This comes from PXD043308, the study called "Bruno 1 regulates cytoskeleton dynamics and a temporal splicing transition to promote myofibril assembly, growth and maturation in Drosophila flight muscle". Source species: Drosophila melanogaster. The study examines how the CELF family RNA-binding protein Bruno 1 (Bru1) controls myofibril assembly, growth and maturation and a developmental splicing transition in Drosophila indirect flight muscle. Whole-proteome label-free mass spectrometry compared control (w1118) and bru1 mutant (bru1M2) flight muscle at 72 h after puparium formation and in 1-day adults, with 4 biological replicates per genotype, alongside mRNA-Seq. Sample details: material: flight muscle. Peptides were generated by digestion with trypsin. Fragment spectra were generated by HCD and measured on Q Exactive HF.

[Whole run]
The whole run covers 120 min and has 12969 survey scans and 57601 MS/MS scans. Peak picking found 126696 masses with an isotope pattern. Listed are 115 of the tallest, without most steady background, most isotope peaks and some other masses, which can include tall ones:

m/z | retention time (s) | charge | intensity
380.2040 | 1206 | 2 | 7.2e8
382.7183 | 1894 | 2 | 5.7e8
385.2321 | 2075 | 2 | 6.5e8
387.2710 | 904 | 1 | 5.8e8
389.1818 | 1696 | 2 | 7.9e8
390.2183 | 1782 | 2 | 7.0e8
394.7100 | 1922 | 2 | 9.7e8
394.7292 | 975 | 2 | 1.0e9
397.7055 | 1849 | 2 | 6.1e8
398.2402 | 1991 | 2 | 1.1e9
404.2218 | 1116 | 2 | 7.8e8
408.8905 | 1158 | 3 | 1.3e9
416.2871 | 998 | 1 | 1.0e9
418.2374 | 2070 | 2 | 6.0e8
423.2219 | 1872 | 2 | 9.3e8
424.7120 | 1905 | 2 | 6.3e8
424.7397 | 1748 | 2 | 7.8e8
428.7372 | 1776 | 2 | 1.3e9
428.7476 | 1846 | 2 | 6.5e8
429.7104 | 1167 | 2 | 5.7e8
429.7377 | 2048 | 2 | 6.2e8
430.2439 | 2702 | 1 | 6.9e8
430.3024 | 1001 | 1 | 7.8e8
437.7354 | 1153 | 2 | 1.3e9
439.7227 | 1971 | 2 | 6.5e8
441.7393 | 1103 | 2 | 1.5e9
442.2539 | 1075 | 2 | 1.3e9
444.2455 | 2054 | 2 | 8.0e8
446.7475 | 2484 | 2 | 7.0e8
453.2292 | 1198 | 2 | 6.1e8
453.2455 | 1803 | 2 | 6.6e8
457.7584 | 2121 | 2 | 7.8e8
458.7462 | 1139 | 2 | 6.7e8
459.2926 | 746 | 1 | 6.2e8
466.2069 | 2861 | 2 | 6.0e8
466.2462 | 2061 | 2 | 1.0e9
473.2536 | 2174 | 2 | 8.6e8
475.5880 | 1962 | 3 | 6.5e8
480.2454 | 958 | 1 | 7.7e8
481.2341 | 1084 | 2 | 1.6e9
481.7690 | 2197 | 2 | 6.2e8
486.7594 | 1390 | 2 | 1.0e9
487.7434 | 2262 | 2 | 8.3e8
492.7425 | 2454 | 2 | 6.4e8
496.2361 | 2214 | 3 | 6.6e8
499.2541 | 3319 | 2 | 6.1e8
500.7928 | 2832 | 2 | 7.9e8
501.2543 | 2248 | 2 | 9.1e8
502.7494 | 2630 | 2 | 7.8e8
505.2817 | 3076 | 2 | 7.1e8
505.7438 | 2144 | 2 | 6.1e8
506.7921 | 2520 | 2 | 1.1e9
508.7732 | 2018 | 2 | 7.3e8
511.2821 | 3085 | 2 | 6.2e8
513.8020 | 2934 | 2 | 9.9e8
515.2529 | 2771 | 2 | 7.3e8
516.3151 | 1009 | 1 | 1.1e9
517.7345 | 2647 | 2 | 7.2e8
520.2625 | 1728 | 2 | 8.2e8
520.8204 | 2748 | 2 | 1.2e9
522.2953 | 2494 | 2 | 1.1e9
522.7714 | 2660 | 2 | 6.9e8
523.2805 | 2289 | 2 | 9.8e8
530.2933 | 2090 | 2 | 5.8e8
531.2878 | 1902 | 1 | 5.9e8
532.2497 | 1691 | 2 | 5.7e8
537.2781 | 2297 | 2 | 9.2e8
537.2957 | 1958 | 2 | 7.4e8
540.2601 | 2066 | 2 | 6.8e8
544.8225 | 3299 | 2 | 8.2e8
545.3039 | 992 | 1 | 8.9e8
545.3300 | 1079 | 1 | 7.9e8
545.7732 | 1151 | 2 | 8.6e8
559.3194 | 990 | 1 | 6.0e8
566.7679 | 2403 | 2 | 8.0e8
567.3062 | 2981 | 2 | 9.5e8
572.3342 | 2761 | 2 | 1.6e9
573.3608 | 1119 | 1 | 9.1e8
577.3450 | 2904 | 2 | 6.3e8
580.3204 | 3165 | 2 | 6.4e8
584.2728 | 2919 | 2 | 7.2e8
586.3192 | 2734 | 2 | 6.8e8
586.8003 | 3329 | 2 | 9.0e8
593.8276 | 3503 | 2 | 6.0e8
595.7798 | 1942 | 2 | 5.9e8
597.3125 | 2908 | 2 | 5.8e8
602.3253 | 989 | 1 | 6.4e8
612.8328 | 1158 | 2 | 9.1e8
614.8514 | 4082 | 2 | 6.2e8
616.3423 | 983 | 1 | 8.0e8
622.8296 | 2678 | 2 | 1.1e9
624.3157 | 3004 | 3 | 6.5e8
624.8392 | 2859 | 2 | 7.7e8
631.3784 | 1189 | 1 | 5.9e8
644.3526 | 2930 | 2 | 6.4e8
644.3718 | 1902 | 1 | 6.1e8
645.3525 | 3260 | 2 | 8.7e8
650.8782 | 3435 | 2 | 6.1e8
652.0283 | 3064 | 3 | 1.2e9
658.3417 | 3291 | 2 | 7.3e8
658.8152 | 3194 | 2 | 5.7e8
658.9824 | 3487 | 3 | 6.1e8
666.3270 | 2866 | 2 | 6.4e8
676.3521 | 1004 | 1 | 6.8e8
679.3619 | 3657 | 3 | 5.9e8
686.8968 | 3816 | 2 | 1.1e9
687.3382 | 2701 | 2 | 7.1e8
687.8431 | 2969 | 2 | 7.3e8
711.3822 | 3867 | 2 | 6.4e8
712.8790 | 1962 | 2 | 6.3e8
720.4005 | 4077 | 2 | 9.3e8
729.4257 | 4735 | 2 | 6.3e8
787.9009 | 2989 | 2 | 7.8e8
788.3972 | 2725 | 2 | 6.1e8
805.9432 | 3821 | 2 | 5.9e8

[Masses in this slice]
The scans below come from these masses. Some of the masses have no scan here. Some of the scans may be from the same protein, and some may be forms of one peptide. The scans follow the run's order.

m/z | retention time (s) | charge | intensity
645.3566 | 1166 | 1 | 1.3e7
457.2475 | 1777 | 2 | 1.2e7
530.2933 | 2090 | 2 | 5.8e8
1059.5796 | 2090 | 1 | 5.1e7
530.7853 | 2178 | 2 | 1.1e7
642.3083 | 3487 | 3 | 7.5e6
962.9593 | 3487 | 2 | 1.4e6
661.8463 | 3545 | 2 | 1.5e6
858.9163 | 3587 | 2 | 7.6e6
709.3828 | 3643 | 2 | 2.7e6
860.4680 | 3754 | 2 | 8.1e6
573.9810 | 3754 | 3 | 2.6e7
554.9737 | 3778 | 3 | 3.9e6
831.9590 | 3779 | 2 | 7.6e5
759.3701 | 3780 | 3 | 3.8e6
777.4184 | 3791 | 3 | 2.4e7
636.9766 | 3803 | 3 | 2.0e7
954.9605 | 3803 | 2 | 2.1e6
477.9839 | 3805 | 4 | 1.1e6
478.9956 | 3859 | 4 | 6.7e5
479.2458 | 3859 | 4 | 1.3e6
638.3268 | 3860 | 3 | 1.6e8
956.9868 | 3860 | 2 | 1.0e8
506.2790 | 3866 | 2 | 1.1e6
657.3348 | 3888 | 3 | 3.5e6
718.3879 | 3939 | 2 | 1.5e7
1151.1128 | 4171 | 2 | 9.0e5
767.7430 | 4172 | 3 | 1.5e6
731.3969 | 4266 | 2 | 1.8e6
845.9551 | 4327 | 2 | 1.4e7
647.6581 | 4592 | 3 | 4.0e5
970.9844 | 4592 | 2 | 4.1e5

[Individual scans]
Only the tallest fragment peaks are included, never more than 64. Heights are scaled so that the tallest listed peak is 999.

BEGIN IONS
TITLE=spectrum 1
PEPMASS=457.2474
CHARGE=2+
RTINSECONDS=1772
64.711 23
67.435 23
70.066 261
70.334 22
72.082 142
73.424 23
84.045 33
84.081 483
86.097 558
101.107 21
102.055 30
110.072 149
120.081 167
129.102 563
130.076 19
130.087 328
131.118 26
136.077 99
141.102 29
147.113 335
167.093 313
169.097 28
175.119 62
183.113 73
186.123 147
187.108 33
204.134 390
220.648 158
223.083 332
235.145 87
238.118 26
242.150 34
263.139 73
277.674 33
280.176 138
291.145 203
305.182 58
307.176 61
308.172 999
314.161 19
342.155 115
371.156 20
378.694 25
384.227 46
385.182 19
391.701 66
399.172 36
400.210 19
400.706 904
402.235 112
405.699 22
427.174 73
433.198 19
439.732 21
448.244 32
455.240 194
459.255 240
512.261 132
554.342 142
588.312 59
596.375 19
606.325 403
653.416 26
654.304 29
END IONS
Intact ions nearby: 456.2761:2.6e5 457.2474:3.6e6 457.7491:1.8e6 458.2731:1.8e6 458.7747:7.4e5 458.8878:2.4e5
Putative peptide: IH(cam)FGPTGK 0.75
Labelled peaks: 70.07 -> immonium P, 84.08 -> immonium K-NH3, 86.10 -> immonium L/I, 101.11 -> immonium K, 110.07 -> immonium H, 120.08 -> immonium F, 129.10 -> y1-H2O, 130.09 -> y1-NH3, 147.11 -> y1, 186.12 -> y2-H2O, 187.11 -> y2-NH3, 204.13 -> y2, 280.18 -> a2, 305.18 -> y3, 308.17 -> b2, 314.16 -> H(cam)F-CO internal, 342.16 -> H(cam)F internal, 384.23 -> y4-H2O, 391.70 -> y7-H2O 2+, 400.71 -> y7 2+, 402.24 -> y4, 448.24 -> precursor-H2O 2+, 455.24 -> b3, 459.26 -> y5, 512.26 -> b4, 588.31 -> y6-H2O, 606.33 -> y6

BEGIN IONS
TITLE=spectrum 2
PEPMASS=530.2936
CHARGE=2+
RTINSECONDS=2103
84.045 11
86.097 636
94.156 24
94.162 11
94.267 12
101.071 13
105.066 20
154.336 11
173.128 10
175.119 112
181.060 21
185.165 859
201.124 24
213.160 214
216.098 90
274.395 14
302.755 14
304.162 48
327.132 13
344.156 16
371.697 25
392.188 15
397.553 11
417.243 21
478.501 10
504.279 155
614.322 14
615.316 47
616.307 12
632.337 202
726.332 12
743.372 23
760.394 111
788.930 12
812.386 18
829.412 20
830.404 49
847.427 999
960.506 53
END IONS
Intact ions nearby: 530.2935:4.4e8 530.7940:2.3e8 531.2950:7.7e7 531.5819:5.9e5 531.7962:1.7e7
Putative peptide: VISQQSLER 0.99
Labelled peaks: 84.05 -> immonium E-H2O, 86.10 -> immonium L/I, 101.07 -> immonium Q, 173.13 -> IS-CO internal, 175.12 -> y1, 185.17 -> a2, 201.12 -> IS internal, 213.16 -> b2, 216.10 -> SQ internal, 304.16 -> y2, 344.16 -> SQQ internal, 371.70 -> y6-H2O 2+, 417.24 -> y3, 504.28 -> y4, 614.32 -> y5-H2O, 632.34 -> y5, 743.37 -> y6-NH3, 760.39 -> y6, 829.41 -> y7-H2O, 830.40 -> y7-NH3, 847.43 -> y7, 960.51 -> y8

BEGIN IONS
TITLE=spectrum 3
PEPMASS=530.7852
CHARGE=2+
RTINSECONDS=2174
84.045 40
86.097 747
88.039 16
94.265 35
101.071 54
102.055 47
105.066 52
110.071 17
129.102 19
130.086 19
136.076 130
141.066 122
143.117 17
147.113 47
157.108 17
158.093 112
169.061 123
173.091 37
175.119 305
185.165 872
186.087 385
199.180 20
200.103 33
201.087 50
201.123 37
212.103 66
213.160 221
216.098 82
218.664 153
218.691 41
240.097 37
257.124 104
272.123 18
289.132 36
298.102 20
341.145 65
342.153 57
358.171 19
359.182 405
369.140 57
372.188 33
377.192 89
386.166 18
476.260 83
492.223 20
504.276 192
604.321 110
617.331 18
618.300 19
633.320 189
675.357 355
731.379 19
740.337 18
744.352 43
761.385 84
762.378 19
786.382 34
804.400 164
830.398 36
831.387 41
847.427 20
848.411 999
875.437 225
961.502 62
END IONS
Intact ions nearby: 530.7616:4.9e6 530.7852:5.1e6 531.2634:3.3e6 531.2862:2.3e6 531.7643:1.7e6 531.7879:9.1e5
Against scan 2, this peptide measures about 0.98 Da heavier. Recurring here: scan 2's b2, y1 and y4. Shifted by that mass: scan 2's y5 to 633.32, y6 to 761.39, y7 to 848.41, y8 to 961.50.
Putative peptide: VISQQ(deam)SLER 0.99
Labelled peaks: 84.05 -> immonium E-H2O, 86.10 -> immonium L/I, 101.07 -> immonium Q, 102.06 -> immonium E, 157.11 -> y1-H2O, 158.09 -> y1-NH3, 175.12 -> y1, 185.17 -> a2, 201.12 -> IS internal, 213.16 -> b2, 216.10 -> SQ internal, 372.19 -> y6-H2O 2+, 504.28 -> y4, 633.32 -> y5, 744.35 -> y6-NH3, 761.39 -> y6, 830.40 -> y7-H2O, 831.39 -> y7-NH3, 848.41 -> y7, 961.50 -> y8

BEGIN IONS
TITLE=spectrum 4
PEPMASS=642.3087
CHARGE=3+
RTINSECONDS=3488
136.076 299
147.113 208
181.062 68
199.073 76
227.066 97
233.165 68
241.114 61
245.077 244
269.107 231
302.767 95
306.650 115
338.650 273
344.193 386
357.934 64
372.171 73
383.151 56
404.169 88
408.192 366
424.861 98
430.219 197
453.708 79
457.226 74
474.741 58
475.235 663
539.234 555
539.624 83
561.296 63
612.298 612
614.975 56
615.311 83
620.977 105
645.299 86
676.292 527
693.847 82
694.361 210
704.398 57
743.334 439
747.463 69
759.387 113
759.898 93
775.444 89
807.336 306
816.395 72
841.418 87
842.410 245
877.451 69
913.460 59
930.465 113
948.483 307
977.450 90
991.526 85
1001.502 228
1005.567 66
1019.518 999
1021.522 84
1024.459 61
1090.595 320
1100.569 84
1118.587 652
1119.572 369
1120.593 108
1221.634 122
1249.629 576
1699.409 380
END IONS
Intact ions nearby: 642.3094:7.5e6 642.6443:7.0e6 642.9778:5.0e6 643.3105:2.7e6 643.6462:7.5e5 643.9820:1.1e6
Putative peptide: EDVYRITAAVMHMGGM(ox)K 0.99
Labelled peaks: 136.08 -> immonium Y, 147.11 -> y1, 227.07 -> b2-H2O, 241.11 -> MH-CO internal, 245.08 -> b2, 269.11 -> MH internal, 306.65 -> y6-CH4SO 2+, 338.65 -> y6 2+, 344.19 -> y4-CH4SO, 372.17 -> y7-CH4SO 2+, 383.15 -> HMGG internal, 404.17 -> y7 2+, 408.19 -> y4, 430.22 -> b7-H2O 2+, 453.71 -> y8 2+, 474.74 -> b8 2+, 475.24 -> y5-CH4SO, 539.23 -> y5, 612.30 -> y6-CH4SO, 620.98 -> precursor-CH4SO 3+, 645.30 -> b5-H2O, 676.29 -> y6, 693.85 -> b12 2+, 743.33 -> y7-CH4SO, 807.34 -> y7, 816.40 -> b15 2+, 877.45 -> b7, 930.47 -> b8-H2O, 948.48 -> b8, 977.45 -> y9, 991.53 -> a9, 1001.50 -> b9-H2O, 1019.52 -> b9, 1090.60 -> a10, 1100.57 -> b10-H2O, 1118.59 -> b10, 1221.63 -> a11, 1249.63 -> b11

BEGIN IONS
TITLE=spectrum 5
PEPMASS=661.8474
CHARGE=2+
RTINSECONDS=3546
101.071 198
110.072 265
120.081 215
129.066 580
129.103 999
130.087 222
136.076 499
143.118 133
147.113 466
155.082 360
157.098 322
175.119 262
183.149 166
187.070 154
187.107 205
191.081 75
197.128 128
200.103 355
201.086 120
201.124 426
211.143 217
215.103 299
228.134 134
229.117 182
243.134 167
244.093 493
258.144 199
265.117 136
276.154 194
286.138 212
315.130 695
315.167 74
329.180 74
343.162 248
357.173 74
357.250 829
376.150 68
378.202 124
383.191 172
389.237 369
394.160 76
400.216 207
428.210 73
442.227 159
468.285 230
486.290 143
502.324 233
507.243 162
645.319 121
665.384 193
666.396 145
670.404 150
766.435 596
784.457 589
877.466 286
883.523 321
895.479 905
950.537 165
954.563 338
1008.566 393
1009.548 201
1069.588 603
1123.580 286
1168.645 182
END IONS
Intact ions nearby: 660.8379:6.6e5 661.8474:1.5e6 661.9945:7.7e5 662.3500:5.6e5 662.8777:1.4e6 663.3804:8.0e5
Putative peptide: AGADIETYLLEK 0.99
Labelled peaks: 101.07 -> a2, 129.07 -> b2, 129.10 -> y1-H2O, 130.09 -> y1-NH3, 136.08 -> immonium Y, 147.11 -> y1, 200.10 -> b3, 244.09 -> GAD internal, 258.14 -> y2-H2O, 276.15 -> y2, 315.13 -> b4, 376.15 -> ETY-H2O internal, 378.20 -> TYL internal, 389.24 -> y3, 394.16 -> ETY internal, 400.22 -> a5, 428.21 -> b5, 502.32 -> y4, 507.24 -> IETY internal, 665.38 -> y5, 766.44 -> y6, 877.47 -> y7-H2O, 895.48 -> y7, 1008.57 -> y8, 1123.58 -> y9

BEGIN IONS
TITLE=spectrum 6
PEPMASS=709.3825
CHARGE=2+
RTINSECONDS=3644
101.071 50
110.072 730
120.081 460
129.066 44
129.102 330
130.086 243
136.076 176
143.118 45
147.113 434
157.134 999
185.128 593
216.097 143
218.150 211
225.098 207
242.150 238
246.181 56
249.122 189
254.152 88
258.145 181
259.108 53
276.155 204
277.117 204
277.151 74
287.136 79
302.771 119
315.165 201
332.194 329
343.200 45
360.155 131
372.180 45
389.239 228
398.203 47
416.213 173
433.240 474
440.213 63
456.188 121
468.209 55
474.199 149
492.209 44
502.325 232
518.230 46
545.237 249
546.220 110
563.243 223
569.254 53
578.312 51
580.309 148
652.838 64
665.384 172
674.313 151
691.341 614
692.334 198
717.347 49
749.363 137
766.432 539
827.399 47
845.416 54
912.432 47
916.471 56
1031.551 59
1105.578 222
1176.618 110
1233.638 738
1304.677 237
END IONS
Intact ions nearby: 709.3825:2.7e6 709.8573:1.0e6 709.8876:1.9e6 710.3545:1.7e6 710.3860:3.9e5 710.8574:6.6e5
Against scan 5, this peptide measures about 95.07 Da heavier. The peaks in common include that scan's y1, y2, y3, y4, y5 and y6.
Putative peptide: LAGAD(-h2o)IETYLLEK 0.70; else LAGADIE(-h2o)TYLLEK 0.20
Too few site-determining ions to place the modification firmly.
Labelled peaks, taking the likeliest candidate: 101.07 -> AG-CO internal, 129.07 -> AG internal, 129.10 -> y1-H2O, 130.09 -> y1-NH3, 136.08 -> immonium Y, 147.11 -> y1, 157.13 -> a2, 185.13 -> b2, 242.15 -> b3, 258.15 -> y2-H2O, 276.16 -> y2, 389.24 -> y3, 502.33 -> y4, 652.84 -> y12 2+, 665.38 -> y5, 766.43 -> y6, 1105.58 -> y9, 1176.62 -> y10, 1233.64 -> y11, 1304.68 -> y12

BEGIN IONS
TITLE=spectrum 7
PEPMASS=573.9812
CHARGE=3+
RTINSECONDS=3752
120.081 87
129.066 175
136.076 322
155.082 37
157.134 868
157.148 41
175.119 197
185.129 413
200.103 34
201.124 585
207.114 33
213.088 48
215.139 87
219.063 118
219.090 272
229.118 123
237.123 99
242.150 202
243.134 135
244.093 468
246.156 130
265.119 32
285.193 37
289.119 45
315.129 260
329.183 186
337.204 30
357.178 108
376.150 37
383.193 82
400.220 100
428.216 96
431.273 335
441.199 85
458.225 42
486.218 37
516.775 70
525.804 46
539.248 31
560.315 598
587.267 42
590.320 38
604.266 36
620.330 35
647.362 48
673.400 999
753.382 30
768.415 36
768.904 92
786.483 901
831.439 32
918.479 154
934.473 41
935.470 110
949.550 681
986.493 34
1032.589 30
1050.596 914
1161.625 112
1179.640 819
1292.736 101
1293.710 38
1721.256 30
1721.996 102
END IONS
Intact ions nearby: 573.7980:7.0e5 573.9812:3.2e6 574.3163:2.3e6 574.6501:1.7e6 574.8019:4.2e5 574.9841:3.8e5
Putative peptide: LAGADIETYLLEK(cam)AR 0.90
Labelled peaks: 129.07 -> AG internal, 136.08 -> immonium Y, 157.13 -> a2, 175.12 -> y1, 185.13 -> b2, 200.10 -> AGA internal, 201.12 -> DI-CO internal, 215.14 -> IE-CO internal, 229.12 -> DI internal, 237.12 -> TY-CO internal, 242.15 -> b3, 243.13 -> IE internal, 244.09 -> GAD internal, 246.16 -> y2, 265.12 -> TY internal, 315.13 -> AGAD internal, 337.20 -> y5 2+, 357.18 -> GADI internal, 400.22 -> a5, 428.22 -> b5, 431.27 -> y3, 525.80 -> y8 2+, 560.32 -> y4, 590.32 -> y9 2+, 673.40 -> y5, 753.38 -> b8-H2O, 768.42 -> y13 2+, 786.48 -> y6, 949.55 -> y7, 1032.59 -> y8-H2O, 1050.60 -> y8, 1161.63 -> y9-H2O, 1179.64 -> y9

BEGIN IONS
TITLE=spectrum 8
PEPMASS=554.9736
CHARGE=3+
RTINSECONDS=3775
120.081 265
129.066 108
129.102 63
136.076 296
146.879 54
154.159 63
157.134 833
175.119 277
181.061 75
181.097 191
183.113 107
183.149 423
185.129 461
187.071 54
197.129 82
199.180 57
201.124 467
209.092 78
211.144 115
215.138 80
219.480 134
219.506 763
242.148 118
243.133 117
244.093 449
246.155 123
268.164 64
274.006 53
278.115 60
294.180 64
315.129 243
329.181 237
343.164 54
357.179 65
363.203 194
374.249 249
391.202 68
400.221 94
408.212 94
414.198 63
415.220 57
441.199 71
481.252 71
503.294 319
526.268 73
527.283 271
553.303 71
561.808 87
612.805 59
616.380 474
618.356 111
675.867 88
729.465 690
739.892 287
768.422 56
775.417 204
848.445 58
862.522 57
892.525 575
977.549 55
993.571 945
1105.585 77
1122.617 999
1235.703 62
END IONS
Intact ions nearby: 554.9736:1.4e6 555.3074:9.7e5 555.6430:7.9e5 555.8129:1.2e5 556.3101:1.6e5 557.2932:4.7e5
Relative to scan 7, this peptide measures about 57.02 Da lighter. Shared peaks include scan 7's b2, b3, y1 and y2. Moved by the same mass: that scan's y3 to 374.25, y4 to 503.29, y5 to 616.38, y6 to 729.47, y7 to 892.53.
Putative peptide: LAGADIETYLLEKAR 0.99
Labelled peaks: 129.07 -> AG internal, 136.08 -> immonium Y, 157.13 -> a2, 175.12 -> y1, 185.13 -> b2, 187.07 -> AD internal, 215.14 -> IE-CO internal, 242.15 -> b3, 243.13 -> IE internal, 244.09 -> GAD internal, 246.16 -> y2, 315.13 -> AGAD internal, 329.18 -> EKA internal, 357.18 -> GADI internal, 374.25 -> y3, 503.29 -> y4, 553.30 -> y9-NH3 2+, 561.81 -> y9 2+, 616.38 -> y5, 618.36 -> y10 2+, 675.87 -> y11 2+, 729.47 -> y6, 739.89 -> y13 2+, 775.42 -> y14 2+, 892.53 -> y7, 993.57 -> y8, 1105.59 -> y9-NH3, 1122.62 -> y9, 1235.70 -> y10

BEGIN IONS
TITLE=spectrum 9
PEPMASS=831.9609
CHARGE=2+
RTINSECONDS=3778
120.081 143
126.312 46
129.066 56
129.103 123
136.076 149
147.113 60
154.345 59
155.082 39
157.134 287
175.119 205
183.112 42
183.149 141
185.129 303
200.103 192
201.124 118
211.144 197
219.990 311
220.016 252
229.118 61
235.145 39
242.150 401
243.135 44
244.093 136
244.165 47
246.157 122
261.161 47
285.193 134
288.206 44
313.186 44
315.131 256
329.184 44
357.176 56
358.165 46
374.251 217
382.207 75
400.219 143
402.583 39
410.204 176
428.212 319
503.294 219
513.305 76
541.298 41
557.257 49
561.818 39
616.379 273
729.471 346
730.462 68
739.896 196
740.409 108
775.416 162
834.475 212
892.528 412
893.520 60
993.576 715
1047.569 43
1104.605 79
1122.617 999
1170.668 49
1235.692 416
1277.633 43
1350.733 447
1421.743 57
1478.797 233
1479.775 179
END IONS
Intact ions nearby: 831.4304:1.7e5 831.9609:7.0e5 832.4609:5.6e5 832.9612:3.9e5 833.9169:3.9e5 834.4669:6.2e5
The same neutral mass as scan 8, in a different charge state and at about the same time. The peaks in common include scan 8's y4, y5, y7, y8, y9, y10, y13 2+ and y14 2+.
Putative peptide: LAGADIETYLLEKAR 0.99
Labelled peaks: 129.07 -> AG internal, 136.08 -> immonium Y, 157.13 -> a2, 175.12 -> y1, 185.13 -> b2, 200.10 -> AGA internal, 201.12 -> DI-CO internal, 229.12 -> DI internal, 242.15 -> b3, 243.14 -> IE internal, 244.09 -> GAD internal, 246.16 -> y2, 285.19 -> a4, 313.19 -> b4, 315.13 -> AGAD internal, 329.18 -> EKA internal, 357.18 -> GADI internal, 374.25 -> y3, 400.22 -> a5, 410.20 -> b5-H2O, 428.21 -> b5, 503.29 -> y4, 513.31 -> a6, 541.30 -> b6, 616.38 -> y5, 739.90 -> y13 2+, 775.42 -> y14 2+, 892.53 -> y7, 993.58 -> y8, 1104.61 -> y9-H2O, 1122.62 -> y9, 1235.69 -> y10, 1350.73 -> y11, 1478.80 -> y13

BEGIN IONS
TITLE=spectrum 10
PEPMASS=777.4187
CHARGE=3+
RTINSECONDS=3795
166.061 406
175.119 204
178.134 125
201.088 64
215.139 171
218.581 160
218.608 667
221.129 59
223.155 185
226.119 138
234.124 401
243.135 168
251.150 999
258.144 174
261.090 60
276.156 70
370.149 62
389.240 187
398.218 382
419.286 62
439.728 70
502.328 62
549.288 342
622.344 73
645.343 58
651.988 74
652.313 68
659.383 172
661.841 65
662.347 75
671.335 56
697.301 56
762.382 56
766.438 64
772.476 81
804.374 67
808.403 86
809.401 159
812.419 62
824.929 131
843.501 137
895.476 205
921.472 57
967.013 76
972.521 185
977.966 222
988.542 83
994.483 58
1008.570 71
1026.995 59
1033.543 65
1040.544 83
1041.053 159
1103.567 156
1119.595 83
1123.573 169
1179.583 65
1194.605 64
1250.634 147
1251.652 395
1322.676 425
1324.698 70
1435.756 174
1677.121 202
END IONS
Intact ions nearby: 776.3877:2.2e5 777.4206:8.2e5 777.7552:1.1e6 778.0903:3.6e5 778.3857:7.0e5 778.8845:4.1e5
Compared with scan 5, the neutral mass is about 1007.55 Da heavier. The peaks in common include that scan's y2, y3, y4, y6 and y9. Shifted by that mass: that scan's b4 to 1322.68 (b13 here), b5 to 1435.76 (b14 here).
Putative peptide: IHFGPTGK(cam)LAGADIETYLLEK 0.65
Labelled peaks: 215.14 -> IE-CO internal, 223.16 -> a2, 243.14 -> IE internal, 251.15 -> b2, 258.14 -> y2-H2O, 276.16 -> y2, 389.24 -> y3, 398.22 -> b3, 439.73 -> b8-NH3 2+, 502.33 -> y4, 661.84 -> b13 2+, 662.35 -> b13 2+ isotope, 766.44 -> y6, 824.93 -> b16-NH3 2+, 895.48 -> b8, 967.01 -> y18 2+, 1008.57 -> b9, 1040.54 -> y19 2+, 1041.05 -> y19 2+ isotope, 1119.60 -> b11-NH3, 1123.57 -> y9, 1194.61 -> y10, 1251.65 -> y11, 1322.68 -> b13, 1435.76 -> b14

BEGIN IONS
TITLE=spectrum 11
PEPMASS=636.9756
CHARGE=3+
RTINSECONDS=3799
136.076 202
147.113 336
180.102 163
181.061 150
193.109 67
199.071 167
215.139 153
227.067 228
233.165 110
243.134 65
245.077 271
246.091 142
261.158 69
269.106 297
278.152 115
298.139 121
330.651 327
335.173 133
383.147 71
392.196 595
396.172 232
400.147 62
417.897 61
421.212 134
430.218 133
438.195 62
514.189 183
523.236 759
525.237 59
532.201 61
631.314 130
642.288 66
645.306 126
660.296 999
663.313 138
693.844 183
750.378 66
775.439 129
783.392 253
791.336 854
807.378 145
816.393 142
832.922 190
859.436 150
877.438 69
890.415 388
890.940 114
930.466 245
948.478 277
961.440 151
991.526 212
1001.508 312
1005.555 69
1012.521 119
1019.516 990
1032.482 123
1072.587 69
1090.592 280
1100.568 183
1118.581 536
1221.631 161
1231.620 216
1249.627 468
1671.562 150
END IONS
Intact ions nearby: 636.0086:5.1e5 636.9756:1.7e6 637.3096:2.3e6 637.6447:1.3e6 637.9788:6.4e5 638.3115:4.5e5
Against scan 4, this peptide measures about 16.00 Da lighter. Shared peaks include that scan's b7, b8, b9, b10, b11, b12 2+, b15 2+ and y1. Moved by the same mass, divided by the ion's charge: that scan's y4 to 392.20, y5 to 523.24, y6 to 660.30, y6 2+ to 330.65, y7 to 791.34.
Putative peptide: EDVYRITAAVMHMGGMK 0.99
Labelled peaks: 136.08 -> immonium Y, 147.11 -> y1, 215.14 -> IT internal, 227.07 -> b2-H2O, 245.08 -> b2, 246.09 -> MGG internal, 269.11 -> MH internal, 278.15 -> y2, 330.65 -> y6 2+, 335.17 -> y3, 383.15 -> HMGG internal, 392.20 -> y4, 396.17 -> y7 2+, 400.15 -> MHM internal, 430.22 -> b7-H2O 2+, 523.24 -> y5, 645.31 -> b5-H2O, 660.30 -> y6, 663.31 -> b5, 693.84 -> b12 2+, 783.39 -> y14 2+, 791.34 -> y7, 807.38 -> b15-H2O 2+, 816.39 -> b15 2+, 832.92 -> y15 2+, 859.44 -> b7-H2O, 877.44 -> b7, 890.42 -> y8, 930.47 -> b8-H2O, 948.48 -> b8, 961.44 -> y9, 991.53 -> a9, 1001.51 -> b9-H2O, 1019.52 -> b9, 1032.48 -> y10, 1090.59 -> a10, 1100.57 -> b10-H2O, 1118.58 -> b10, 1221.63 -> a11, 1231.62 -> b11-H2O, 1249.63 -> b11

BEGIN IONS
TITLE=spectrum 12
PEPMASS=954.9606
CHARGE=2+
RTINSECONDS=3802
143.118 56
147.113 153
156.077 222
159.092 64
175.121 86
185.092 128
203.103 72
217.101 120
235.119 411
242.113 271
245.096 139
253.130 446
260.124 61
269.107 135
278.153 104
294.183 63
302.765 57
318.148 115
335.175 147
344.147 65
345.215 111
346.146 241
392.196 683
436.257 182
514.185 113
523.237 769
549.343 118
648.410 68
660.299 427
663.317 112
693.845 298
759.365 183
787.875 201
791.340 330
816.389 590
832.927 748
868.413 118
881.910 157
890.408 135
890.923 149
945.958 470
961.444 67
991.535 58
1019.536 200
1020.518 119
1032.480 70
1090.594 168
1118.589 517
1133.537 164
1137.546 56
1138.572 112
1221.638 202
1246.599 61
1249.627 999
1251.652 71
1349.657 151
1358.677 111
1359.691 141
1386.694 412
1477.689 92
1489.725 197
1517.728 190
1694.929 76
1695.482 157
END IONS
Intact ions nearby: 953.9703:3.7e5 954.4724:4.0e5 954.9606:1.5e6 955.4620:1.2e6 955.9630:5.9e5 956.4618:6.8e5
Same neutral mass as scan 11, at another charge and at about the same time. Shared peaks include that scan's y4, y5, y6, y7, y8, y9, y10 and y15 2+.
Putative peptide: EDVYRITAAVMHMGGMK 0.99
Labelled peaks: 147.11 -> y1, 269.11 -> MH internal, 278.15 -> y2, 318.15 -> y3-NH3, 335.18 -> y3, 344.15 -> b3, 392.20 -> y4, 523.24 -> y5, 660.30 -> y6, 663.32 -> b5, 693.85 -> b12 2+, 759.37 -> b13 2+, 787.88 -> b14 2+, 791.34 -> y7, 816.39 -> b15 2+, 832.93 -> y15 2+, 881.91 -> b16 2+, 890.41 -> y8, 945.96 -> precursor-H2O 2+, 961.44 -> y9, 1032.48 -> y10, 1090.59 -> a10, 1118.59 -> b10, 1133.54 -> y11, 1221.64 -> a11, 1246.60 -> y12, 1249.63 -> b11, 1386.69 -> b12, 1489.73 -> a13, 1517.73 -> b13

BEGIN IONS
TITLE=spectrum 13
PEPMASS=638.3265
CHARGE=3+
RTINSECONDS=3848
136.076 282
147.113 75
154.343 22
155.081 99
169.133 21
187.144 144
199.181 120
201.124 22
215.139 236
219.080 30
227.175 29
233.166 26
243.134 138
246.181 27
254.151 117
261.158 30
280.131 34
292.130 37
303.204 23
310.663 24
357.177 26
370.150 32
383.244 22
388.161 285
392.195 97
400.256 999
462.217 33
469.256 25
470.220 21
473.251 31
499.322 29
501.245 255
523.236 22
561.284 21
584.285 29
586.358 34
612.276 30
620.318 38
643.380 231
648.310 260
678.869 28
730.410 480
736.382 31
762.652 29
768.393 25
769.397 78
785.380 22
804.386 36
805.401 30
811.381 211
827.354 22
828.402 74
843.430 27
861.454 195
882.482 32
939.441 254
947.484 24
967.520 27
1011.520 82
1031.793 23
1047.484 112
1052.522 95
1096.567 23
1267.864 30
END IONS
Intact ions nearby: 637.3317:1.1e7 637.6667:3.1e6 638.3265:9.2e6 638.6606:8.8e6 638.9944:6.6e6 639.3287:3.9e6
Putative peptide: SYHIFYQIMSGSVPGVK 0.99
Labelled peaks: 136.08 -> immonium Y, 147.11 -> y1, 155.08 -> PG internal, 219.08 -> MS internal, 233.17 -> IF-CO internal, 246.18 -> y2, 254.15 -> VPG internal, 261.16 -> IF internal, 292.13 -> YQ internal, 303.20 -> y3, 370.15 -> b3-H2O, 388.16 -> b3, 400.26 -> y4, 470.22 -> b7 2+, 473.25 -> a4, 499.32 -> y5, 501.25 -> b4, 561.28 -> YHIF internal, 586.36 -> y6, 620.32 -> a5, 643.38 -> y7, 648.31 -> b5, 730.41 -> y8, 811.38 -> b6, 843.43 -> y9-H2O, 861.45 -> y9, 939.44 -> b7, 1052.52 -> b8

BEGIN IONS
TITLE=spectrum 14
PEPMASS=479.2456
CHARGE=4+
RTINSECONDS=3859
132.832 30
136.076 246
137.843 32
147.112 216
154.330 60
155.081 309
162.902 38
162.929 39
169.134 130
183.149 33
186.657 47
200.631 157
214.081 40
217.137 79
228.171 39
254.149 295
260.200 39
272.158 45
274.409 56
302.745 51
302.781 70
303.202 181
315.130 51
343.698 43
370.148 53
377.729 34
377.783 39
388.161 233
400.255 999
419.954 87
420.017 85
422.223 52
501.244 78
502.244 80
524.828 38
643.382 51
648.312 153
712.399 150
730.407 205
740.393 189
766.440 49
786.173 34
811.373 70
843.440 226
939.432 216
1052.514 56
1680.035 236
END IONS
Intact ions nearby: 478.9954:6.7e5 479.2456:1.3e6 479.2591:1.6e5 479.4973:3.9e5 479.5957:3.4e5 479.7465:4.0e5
Putative peptide: SYHIFYQIMSGSVPGVK via the M+1 peak 0.99
Labelled peaks: 136.08 -> immonium Y, 147.11 -> y1, 155.08 -> PG internal, 200.63 -> y4 2+, 228.17 -> y2-H2O, 254.15 -> VPG internal, 303.20 -> y3, 370.15 -> b3-H2O, 388.16 -> b3, 400.26 -> y4, 422.22 -> y9-H2O 2+, 501.24 -> b4, 502.24 -> b4 isotope, 643.38 -> y7, 648.31 -> b5, 712.40 -> y8-H2O, 730.41 -> y8, 811.37 -> b6, 843.44 -> y9-H2O, 939.43 -> b7, 1052.51 -> b8

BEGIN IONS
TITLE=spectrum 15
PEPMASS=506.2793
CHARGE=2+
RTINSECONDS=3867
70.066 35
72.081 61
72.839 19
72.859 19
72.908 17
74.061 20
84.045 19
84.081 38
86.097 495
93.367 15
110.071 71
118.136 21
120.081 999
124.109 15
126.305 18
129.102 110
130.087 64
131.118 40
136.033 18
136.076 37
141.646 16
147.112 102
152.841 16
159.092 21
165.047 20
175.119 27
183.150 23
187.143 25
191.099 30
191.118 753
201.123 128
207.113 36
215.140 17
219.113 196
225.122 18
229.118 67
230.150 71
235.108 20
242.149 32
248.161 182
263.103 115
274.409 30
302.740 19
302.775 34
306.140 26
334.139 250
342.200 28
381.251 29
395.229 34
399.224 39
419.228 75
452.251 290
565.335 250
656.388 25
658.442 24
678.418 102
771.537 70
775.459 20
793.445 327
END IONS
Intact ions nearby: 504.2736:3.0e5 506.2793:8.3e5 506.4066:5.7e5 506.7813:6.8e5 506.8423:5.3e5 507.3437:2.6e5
Putative peptide: AFDILGFTK 0.99
Labelled peaks: 74.06 -> immonium T, 84.08 -> immonium K-NH3, 86.10 -> immonium L/I, 120.08 -> immonium F, 129.10 -> y1-H2O, 130.09 -> y1-NH3, 147.11 -> y1, 191.12 -> a2, 201.12 -> DI-CO internal, 219.11 -> b2, 229.12 -> DI internal, 230.15 -> y2-H2O, 235.11 -> FD-CO internal, 248.16 -> y2, 263.10 -> FD internal, 334.14 -> b3, 342.20 -> DIL internal, 395.23 -> y3, 399.22 -> DILG internal, 419.23 -> LGFT internal, 452.25 -> y4, 565.34 -> y5, 678.42 -> y6, 793.45 -> y7

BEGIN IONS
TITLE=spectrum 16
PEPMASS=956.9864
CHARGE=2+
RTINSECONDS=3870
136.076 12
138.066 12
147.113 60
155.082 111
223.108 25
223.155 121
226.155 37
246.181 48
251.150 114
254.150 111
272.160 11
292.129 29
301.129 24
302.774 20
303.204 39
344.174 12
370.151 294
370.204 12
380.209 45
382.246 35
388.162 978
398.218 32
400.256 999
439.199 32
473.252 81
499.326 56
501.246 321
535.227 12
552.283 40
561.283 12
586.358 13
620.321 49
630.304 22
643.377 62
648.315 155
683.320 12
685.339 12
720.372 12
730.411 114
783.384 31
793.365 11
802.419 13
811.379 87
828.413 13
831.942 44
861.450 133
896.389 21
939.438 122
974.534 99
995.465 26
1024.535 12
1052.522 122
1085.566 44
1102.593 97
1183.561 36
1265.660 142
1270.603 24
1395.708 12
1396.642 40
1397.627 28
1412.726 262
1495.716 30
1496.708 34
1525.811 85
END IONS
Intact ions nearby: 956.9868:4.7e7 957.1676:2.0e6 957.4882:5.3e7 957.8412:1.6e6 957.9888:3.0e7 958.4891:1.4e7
Same neutral mass as scan 13, at another charge and at about the same time. The peaks in common include scan 13's y2, y3, y4, y5, y6, y7, y8 and y9.
Putative peptide: SYHIFYQIMSGSVPGVK 0.99
Labelled peaks: 136.08 -> immonium Y, 147.11 -> y1, 155.08 -> PG internal, 223.11 -> a2, 223.16 -> HI-CO internal, 246.18 -> y2, 251.15 -> HI internal, 254.15 -> VPG internal, 292.13 -> YQ internal, 301.13 -> YH internal, 303.20 -> y3, 370.15 -> b3-H2O, 382.25 -> y4-H2O, 388.16 -> b3, 398.22 -> HIF internal, 400.26 -> y4, 439.20 -> FYQ internal, 473.25 -> a4, 499.33 -> y5, 501.25 -> b4, 552.28 -> IFYQ internal, 561.28 -> YHIF internal, 586.36 -> y6, 620.32 -> a5, 630.30 -> b5-H2O, 643.38 -> y7, 648.32 -> b5, 730.41 -> y8, 783.38 -> a6, 793.37 -> b6-H2O, 811.38 -> b6, 831.94 -> y15 2+, 861.45 -> y9, 939.44 -> b7, 974.53 -> y10, 1052.52 -> b8, 1085.57 -> y11-NH3, 1102.59 -> y11, 1183.56 -> b9, 1265.66 -> y12, 1270.60 -> b10, 1395.71 -> y13-NH3, 1396.64 -> b12-H2O, 1397.63 -> b12-NH3, 1412.73 -> y13, 1495.72 -> b13-H2O, 1496.71 -> b13-H2O isotope, 1525.81 -> y14

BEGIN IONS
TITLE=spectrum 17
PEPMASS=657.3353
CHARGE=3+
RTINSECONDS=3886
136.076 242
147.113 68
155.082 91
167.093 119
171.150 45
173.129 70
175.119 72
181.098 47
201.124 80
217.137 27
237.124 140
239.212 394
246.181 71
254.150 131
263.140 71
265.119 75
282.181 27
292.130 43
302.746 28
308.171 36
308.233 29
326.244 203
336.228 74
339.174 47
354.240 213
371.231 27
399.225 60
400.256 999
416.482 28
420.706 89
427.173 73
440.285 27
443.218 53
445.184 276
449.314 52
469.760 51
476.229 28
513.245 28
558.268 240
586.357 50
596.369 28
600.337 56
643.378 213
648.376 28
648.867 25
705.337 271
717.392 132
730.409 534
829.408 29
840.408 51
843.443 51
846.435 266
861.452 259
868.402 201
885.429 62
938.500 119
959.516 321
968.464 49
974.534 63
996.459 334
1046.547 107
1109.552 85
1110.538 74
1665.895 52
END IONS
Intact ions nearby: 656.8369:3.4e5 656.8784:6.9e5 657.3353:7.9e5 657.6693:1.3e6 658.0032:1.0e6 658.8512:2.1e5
Putative peptide: SYH(cam)IFYQIMSGSVPGVK 0.50; else (cam)-SYHIFYQIMSGSVPGVK 0.25
Too few site-determining ions to place the modification firmly.
Labelled peaks, taking the likeliest candidate: 136.08 -> immonium Y, 147.11 -> y1, 155.08 -> PG internal, 246.18 -> y2, 254.15 -> VPG internal, 292.13 -> YQ internal, 308.17 -> H(cam)I internal, 400.26 -> y4, 427.17 -> b3-H2O, 445.18 -> b3, 558.27 -> b4, 586.36 -> y6, 643.38 -> y7, 705.34 -> b5, 730.41 -> y8, 840.41 -> a6, 843.44 -> y9-H2O, 861.45 -> y9, 868.40 -> b6, 968.46 -> a7, 974.53 -> y10, 996.46 -> b7, 1109.55 -> b8

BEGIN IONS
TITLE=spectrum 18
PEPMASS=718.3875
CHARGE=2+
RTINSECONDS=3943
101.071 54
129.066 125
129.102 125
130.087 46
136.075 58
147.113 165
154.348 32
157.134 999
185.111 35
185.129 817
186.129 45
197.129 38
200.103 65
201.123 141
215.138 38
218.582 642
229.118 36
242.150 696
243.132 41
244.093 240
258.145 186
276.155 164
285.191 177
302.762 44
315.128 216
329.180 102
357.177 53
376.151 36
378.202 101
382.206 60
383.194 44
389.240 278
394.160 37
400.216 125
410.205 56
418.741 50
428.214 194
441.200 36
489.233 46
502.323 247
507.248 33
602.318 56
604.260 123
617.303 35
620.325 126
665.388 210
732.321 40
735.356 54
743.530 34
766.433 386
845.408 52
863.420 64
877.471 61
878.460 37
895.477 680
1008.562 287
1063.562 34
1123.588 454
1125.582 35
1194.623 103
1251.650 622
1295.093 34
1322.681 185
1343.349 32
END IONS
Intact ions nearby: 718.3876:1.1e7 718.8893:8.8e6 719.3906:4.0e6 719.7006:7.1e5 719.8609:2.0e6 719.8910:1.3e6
Compared with scan 5, this peptide measures about 113.08 Da heavier. Recurring here: that scan's y2, y3, y4, y5, y6, y7, y8 and y9. Moved by the same mass: that scan's b2 to 242.15 (b3 here), b4 to 428.21 (b5 here).
Putative peptide: LAGADIETYLLEK 0.99
Labelled peaks: 101.07 -> AG-CO internal, 129.07 -> AG internal, 129.10 -> y1-H2O, 130.09 -> y1-NH3, 136.08 -> immonium Y, 147.11 -> y1, 157.13 -> a2, 185.13 -> b2, 200.10 -> AGA internal, 201.12 -> DI-CO internal, 215.14 -> IE-CO internal, 229.12 -> DI internal, 242.15 -> b3, 243.13 -> IE internal, 244.09 -> GAD internal, 258.15 -> y2-H2O, 276.16 -> y2, 315.13 -> AGAD internal, 357.18 -> GADI internal, 376.15 -> ETY-H2O internal, 378.20 -> TYL internal, 389.24 -> y3, 394.16 -> ETY internal, 400.22 -> a5, 410.21 -> b5-H2O, 428.21 -> b5, 502.32 -> y4, 507.25 -> IETY internal, 665.39 -> y5, 766.43 -> y6, 877.47 -> y7-H2O, 878.46 -> y7-NH3, 895.48 -> y7, 1008.56 -> y8, 1123.59 -> y9, 1194.62 -> y10, 1251.65 -> y11, 1322.68 -> y12

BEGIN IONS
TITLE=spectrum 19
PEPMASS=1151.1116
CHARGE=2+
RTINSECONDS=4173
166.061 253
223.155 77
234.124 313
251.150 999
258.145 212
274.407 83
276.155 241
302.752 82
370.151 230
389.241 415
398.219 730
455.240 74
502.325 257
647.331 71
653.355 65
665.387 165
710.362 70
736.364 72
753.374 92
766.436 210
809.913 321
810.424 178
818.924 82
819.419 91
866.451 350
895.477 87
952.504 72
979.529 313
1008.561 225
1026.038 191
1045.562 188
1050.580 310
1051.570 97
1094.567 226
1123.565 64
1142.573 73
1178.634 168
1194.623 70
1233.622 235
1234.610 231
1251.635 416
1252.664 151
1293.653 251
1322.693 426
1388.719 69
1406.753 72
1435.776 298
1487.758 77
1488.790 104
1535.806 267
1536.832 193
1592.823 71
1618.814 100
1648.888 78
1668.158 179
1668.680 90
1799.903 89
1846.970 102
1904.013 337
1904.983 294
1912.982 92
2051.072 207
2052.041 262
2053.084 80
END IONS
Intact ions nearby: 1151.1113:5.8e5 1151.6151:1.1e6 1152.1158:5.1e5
Compared with scan 18, the neutral mass is about 865.45 Da heavier. Recurring here: scan 18's y4, y5, y6, y7, y8, y10, y11 and y12. Shifted by that mass: that scan's b2 to 1050.58 (b10 here), b5 to 1293.65 (b13 here).
Putative peptide: IHFGPTGK(fo)LAGADIETYLLEK 0.90
Labelled peaks: 223.16 -> a2, 251.15 -> b2, 258.15 -> y2-H2O, 276.16 -> y2, 389.24 -> y3, 398.22 -> b3, 455.24 -> b4, 502.33 -> y4, 647.33 -> b13 2+, 665.39 -> y5, 710.36 -> b7, 766.44 -> y6, 809.91 -> b16-H2O 2+, 818.92 -> b16 2+, 819.42 -> b16 2+ isotope, 866.45 -> b8, 895.48 -> y7, 952.50 -> y18 2+, 979.53 -> b9, 1008.56 -> y8, 1026.04 -> y19 2+, 1050.58 -> b10, 1094.57 -> y20 2+, 1178.63 -> b12, 1194.62 -> y10, 1233.62 -> y11-H2O, 1234.61 -> y11-NH3, 1251.64 -> y11, 1293.65 -> b13, 1322.69 -> y12, 1388.72 -> b14-H2O, 1406.75 -> b14, 1435.78 -> y13, 1535.81 -> b15, 1618.81 -> b16-H2O, 1648.89 -> y15, 1799.90 -> b17, 1846.97 -> y17, 1904.01 -> y18, 1912.98 -> b18, 2051.07 -> y19

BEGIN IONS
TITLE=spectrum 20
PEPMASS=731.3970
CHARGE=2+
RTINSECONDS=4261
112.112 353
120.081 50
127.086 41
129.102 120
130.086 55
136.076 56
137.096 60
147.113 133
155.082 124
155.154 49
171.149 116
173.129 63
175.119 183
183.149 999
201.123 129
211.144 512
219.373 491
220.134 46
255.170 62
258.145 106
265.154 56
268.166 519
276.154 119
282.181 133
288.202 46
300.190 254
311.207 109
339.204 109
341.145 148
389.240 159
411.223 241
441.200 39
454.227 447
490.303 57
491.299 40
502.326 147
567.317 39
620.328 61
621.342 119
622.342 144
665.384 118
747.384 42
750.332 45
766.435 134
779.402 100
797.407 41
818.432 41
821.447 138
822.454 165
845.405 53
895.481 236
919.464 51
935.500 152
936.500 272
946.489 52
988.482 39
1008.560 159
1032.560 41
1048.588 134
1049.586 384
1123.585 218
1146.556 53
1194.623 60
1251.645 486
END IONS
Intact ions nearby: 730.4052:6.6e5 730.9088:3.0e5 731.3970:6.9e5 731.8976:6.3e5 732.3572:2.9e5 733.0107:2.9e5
Relative to scan 18, this peptide measures about 26.02 Da heavier. Shared peaks include scan 18's y4, y5, y6, y7, y8, y9, y10 and y11. Moved by the same mass: that scan's b2 to 211.14, b3 to 268.17, b5 to 454.23.
Putative peptide: (+26)-LAGADIETYLLEK 0.85
Labelled peaks: 112.11 -> a1, 129.10 -> y1-H2O, 130.09 -> y1-NH3, 136.08 -> immonium Y, 147.11 -> y1, 183.15 -> a2, 211.14 -> b2, 258.15 -> y2-H2O, 268.17 -> b3, 276.15 -> y2, 311.21 -> a4, 339.20 -> b4, 389.24 -> y3, 454.23 -> b5, 502.33 -> y4, 567.32 -> b6, 665.38 -> y5, 766.44 -> y6, 779.40 -> b8-H2O, 797.41 -> b8, 895.48 -> y7, 1008.56 -> y8, 1123.59 -> y9, 1194.62 -> y10, 1251.65 -> y11

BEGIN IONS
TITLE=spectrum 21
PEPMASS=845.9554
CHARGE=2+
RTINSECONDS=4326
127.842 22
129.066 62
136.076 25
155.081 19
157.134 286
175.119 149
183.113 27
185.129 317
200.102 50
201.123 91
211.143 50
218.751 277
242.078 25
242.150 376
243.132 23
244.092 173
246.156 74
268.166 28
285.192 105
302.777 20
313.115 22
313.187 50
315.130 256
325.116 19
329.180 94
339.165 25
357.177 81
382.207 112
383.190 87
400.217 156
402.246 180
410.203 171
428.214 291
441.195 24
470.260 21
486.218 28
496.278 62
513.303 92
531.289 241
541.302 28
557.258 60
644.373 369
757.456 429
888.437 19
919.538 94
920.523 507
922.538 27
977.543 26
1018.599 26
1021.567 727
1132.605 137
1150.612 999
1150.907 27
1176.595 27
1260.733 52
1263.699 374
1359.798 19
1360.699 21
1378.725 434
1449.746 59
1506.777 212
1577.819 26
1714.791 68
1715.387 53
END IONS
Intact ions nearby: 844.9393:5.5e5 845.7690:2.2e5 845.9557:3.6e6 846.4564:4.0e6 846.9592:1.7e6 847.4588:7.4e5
Against scan 9, this peptide measures about 27.99 Da heavier. The peaks in common include scan 9's b2, b3, b4, b5, b6, y1 and y2. Shifted by that mass: that scan's y3 to 402.25, y4 to 531.29, y5 to 644.37, y7 to 920.52, y8 to 1021.57.
Putative peptide: LAGADIETYLLEK(fo)AR 0.90
Labelled peaks: 129.07 -> AG internal, 136.08 -> immonium Y, 157.13 -> a2, 175.12 -> y1, 185.13 -> b2, 200.10 -> AGA internal, 242.15 -> b3, 243.13 -> IE internal, 244.09 -> GAD internal, 246.16 -> y2, 285.19 -> a4, 313.19 -> b4, 315.13 -> AGAD internal, 339.17 -> EK(fo)A-H2O internal, 357.18 -> EK(fo)A internal, 400.22 -> a5, 402.25 -> y3, 410.20 -> b5-H2O, 428.21 -> b5, 470.26 -> LEK(fo)A internal, 513.30 -> a6, 531.29 -> y4, 541.30 -> b6, 644.37 -> y5, 757.46 -> y6, 920.52 -> y7, 1021.57 -> y8, 1132.61 -> y9-H2O, 1150.61 -> y9, 1263.70 -> y10, 1360.70 -> y11-H2O, 1378.73 -> y11, 1449.75 -> y12, 1506.78 -> y13, 1577.82 -> y14

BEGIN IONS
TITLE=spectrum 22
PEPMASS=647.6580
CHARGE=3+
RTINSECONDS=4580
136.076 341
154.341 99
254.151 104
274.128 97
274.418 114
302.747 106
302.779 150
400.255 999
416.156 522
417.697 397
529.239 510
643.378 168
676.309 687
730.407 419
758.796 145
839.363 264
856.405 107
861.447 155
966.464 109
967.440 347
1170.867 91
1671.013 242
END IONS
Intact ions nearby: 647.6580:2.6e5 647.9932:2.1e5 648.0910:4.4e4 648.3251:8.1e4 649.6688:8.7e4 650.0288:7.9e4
Relative to scan 16, this peptide measures about 27.99 Da heavier. Recurring here: scan 16's y4, y7, y8 and y9. Moved by the same mass: that scan's b3 to 416.16, b4 to 529.24, b5 to 676.31, b6 to 839.36.
Putative peptide: (fo)-SYHIFYQIMSGSVPGVK 0.80; else S(fo)YHIFYQIMSGSVPGVK 0.05
Too few site-determining ions to place the modification firmly.
Labelled peaks, taking the likeliest candidate: 136.08 -> immonium Y, 254.15 -> VPG internal, 400.26 -> y4, 416.16 -> b3, 529.24 -> b4, 643.38 -> y7, 676.31 -> b5, 730.41 -> y8, 839.36 -> b6, 861.45 -> y9

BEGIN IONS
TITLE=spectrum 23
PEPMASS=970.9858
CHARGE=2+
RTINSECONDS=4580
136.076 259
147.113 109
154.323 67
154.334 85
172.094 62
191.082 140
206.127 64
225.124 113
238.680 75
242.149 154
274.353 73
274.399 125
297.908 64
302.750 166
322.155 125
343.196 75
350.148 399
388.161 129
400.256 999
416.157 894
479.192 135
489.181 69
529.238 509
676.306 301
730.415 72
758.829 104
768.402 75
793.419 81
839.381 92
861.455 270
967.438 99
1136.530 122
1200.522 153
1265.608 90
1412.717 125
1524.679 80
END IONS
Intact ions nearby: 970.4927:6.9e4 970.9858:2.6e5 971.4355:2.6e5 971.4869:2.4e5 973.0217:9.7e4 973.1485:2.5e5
Relative to scan 16, the neutral mass is about 28.00 Da heavier. Shared peaks include that scan's y1, y4, y8, y9 and y13. Moved by the same mass: scan 16's b3 to 416.16, b4 to 529.24, b5 to 676.31, b6 to 839.38, b7 to 967.44.
Putative peptide: (fo)-SYHIFYQIMSGSVPGVK 0.75; else S(fo)YHIFYQIMSGSVPGVK 0.10
Too few site-determining ions to place the modification firmly.
Labelled peaks, taking the likeliest candidate: 136.08 -> immonium Y, 147.11 -> y1, 242.15 -> QI internal, 388.16 -> a3, 400.26 -> y4, 416.16 -> b3, 529.24 -> b4, 676.31 -> b5, 730.42 -> y8, 839.38 -> b6, 861.46 -> y9, 967.44 -> b7, 1412.72 -> y13, 1524.68 -> b13-NH3

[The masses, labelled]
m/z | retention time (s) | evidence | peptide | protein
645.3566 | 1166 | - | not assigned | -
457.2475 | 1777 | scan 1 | IH(cam)FGPTGK (uncertain) | Mhc, if the peptide is right
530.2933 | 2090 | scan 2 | VISQQSLER | Mhc
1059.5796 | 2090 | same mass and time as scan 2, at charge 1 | VISQQSLER | Mhc
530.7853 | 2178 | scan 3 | VISQQ(deam)SLER | Mhc
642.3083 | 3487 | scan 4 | EDVYRITAAVMHMGGM(ox)K | Mhc
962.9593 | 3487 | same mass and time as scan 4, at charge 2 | EDVYRITAAVMHMGGM(ox)K | Mhc
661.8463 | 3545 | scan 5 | AGADIETYLLEK | Mhc
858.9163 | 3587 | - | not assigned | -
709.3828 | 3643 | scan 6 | LAGAD(-h2o)IETYLLEK (site uncertain) | Mhc
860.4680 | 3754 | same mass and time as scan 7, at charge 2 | LAGADIETYLLEK(cam)AR | Mhc
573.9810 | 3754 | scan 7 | LAGADIETYLLEK(cam)AR | Mhc
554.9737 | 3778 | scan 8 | LAGADIETYLLEKAR | Mhc
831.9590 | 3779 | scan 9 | LAGADIETYLLEKAR | Mhc
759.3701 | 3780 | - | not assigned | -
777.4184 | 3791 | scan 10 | IHFGPTGK(cam)LAGADIETYLLEK (uncertain) | Mhc, if the peptide is right
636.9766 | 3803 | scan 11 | EDVYRITAAVMHMGGMK | Mhc
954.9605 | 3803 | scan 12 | EDVYRITAAVMHMGGMK | Mhc
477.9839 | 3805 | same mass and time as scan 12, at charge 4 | EDVYRITAAVMHMGGMK | Mhc
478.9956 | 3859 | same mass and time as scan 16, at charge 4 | SYHIFYQIMSGSVPGVK | Mhc
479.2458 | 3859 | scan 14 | SYHIFYQIMSGSVPGVK via the M+1 peak | Mhc
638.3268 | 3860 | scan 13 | SYHIFYQIMSGSVPGVK | Mhc
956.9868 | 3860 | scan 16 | SYHIFYQIMSGSVPGVK | Mhc
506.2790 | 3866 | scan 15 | AFDILGFTK | Mhc
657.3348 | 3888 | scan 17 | SYH(cam)IFYQIMSGSVPGVK (only a guess) | Mhc, if the peptide is right
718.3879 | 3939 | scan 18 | LAGADIETYLLEK | Mhc
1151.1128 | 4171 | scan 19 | IHFGPTGK(fo)LAGADIETYLLEK | Mhc
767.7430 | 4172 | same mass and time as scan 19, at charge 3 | IHFGPTGK(fo)LAGADIETYLLEK | Mhc
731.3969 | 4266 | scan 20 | (+26)-LAGADIETYLLEK | Mhc
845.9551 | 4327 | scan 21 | LAGADIETYLLEK(fo)AR | Mhc
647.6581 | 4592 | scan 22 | (fo)-SYHIFYQIMSGSVPGVK (site uncertain) | Mhc
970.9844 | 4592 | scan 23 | (fo)-SYHIFYQIMSGSVPGVK (site uncertain) | Mhc

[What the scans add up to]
- Scans 2, 3, 4, 5, 6, 7, 8, 9, 11, 12, 13, 14, 15, 16, 18, 19, 20, 21, 22 and 23: 8 peptides of Myosin heavy chain, muscle (Mhc, P05661). These scans cover residues 249-297, 334-342 and 346-362 of its 1962 residues. Scans 1, 10 and 17 may belong here too.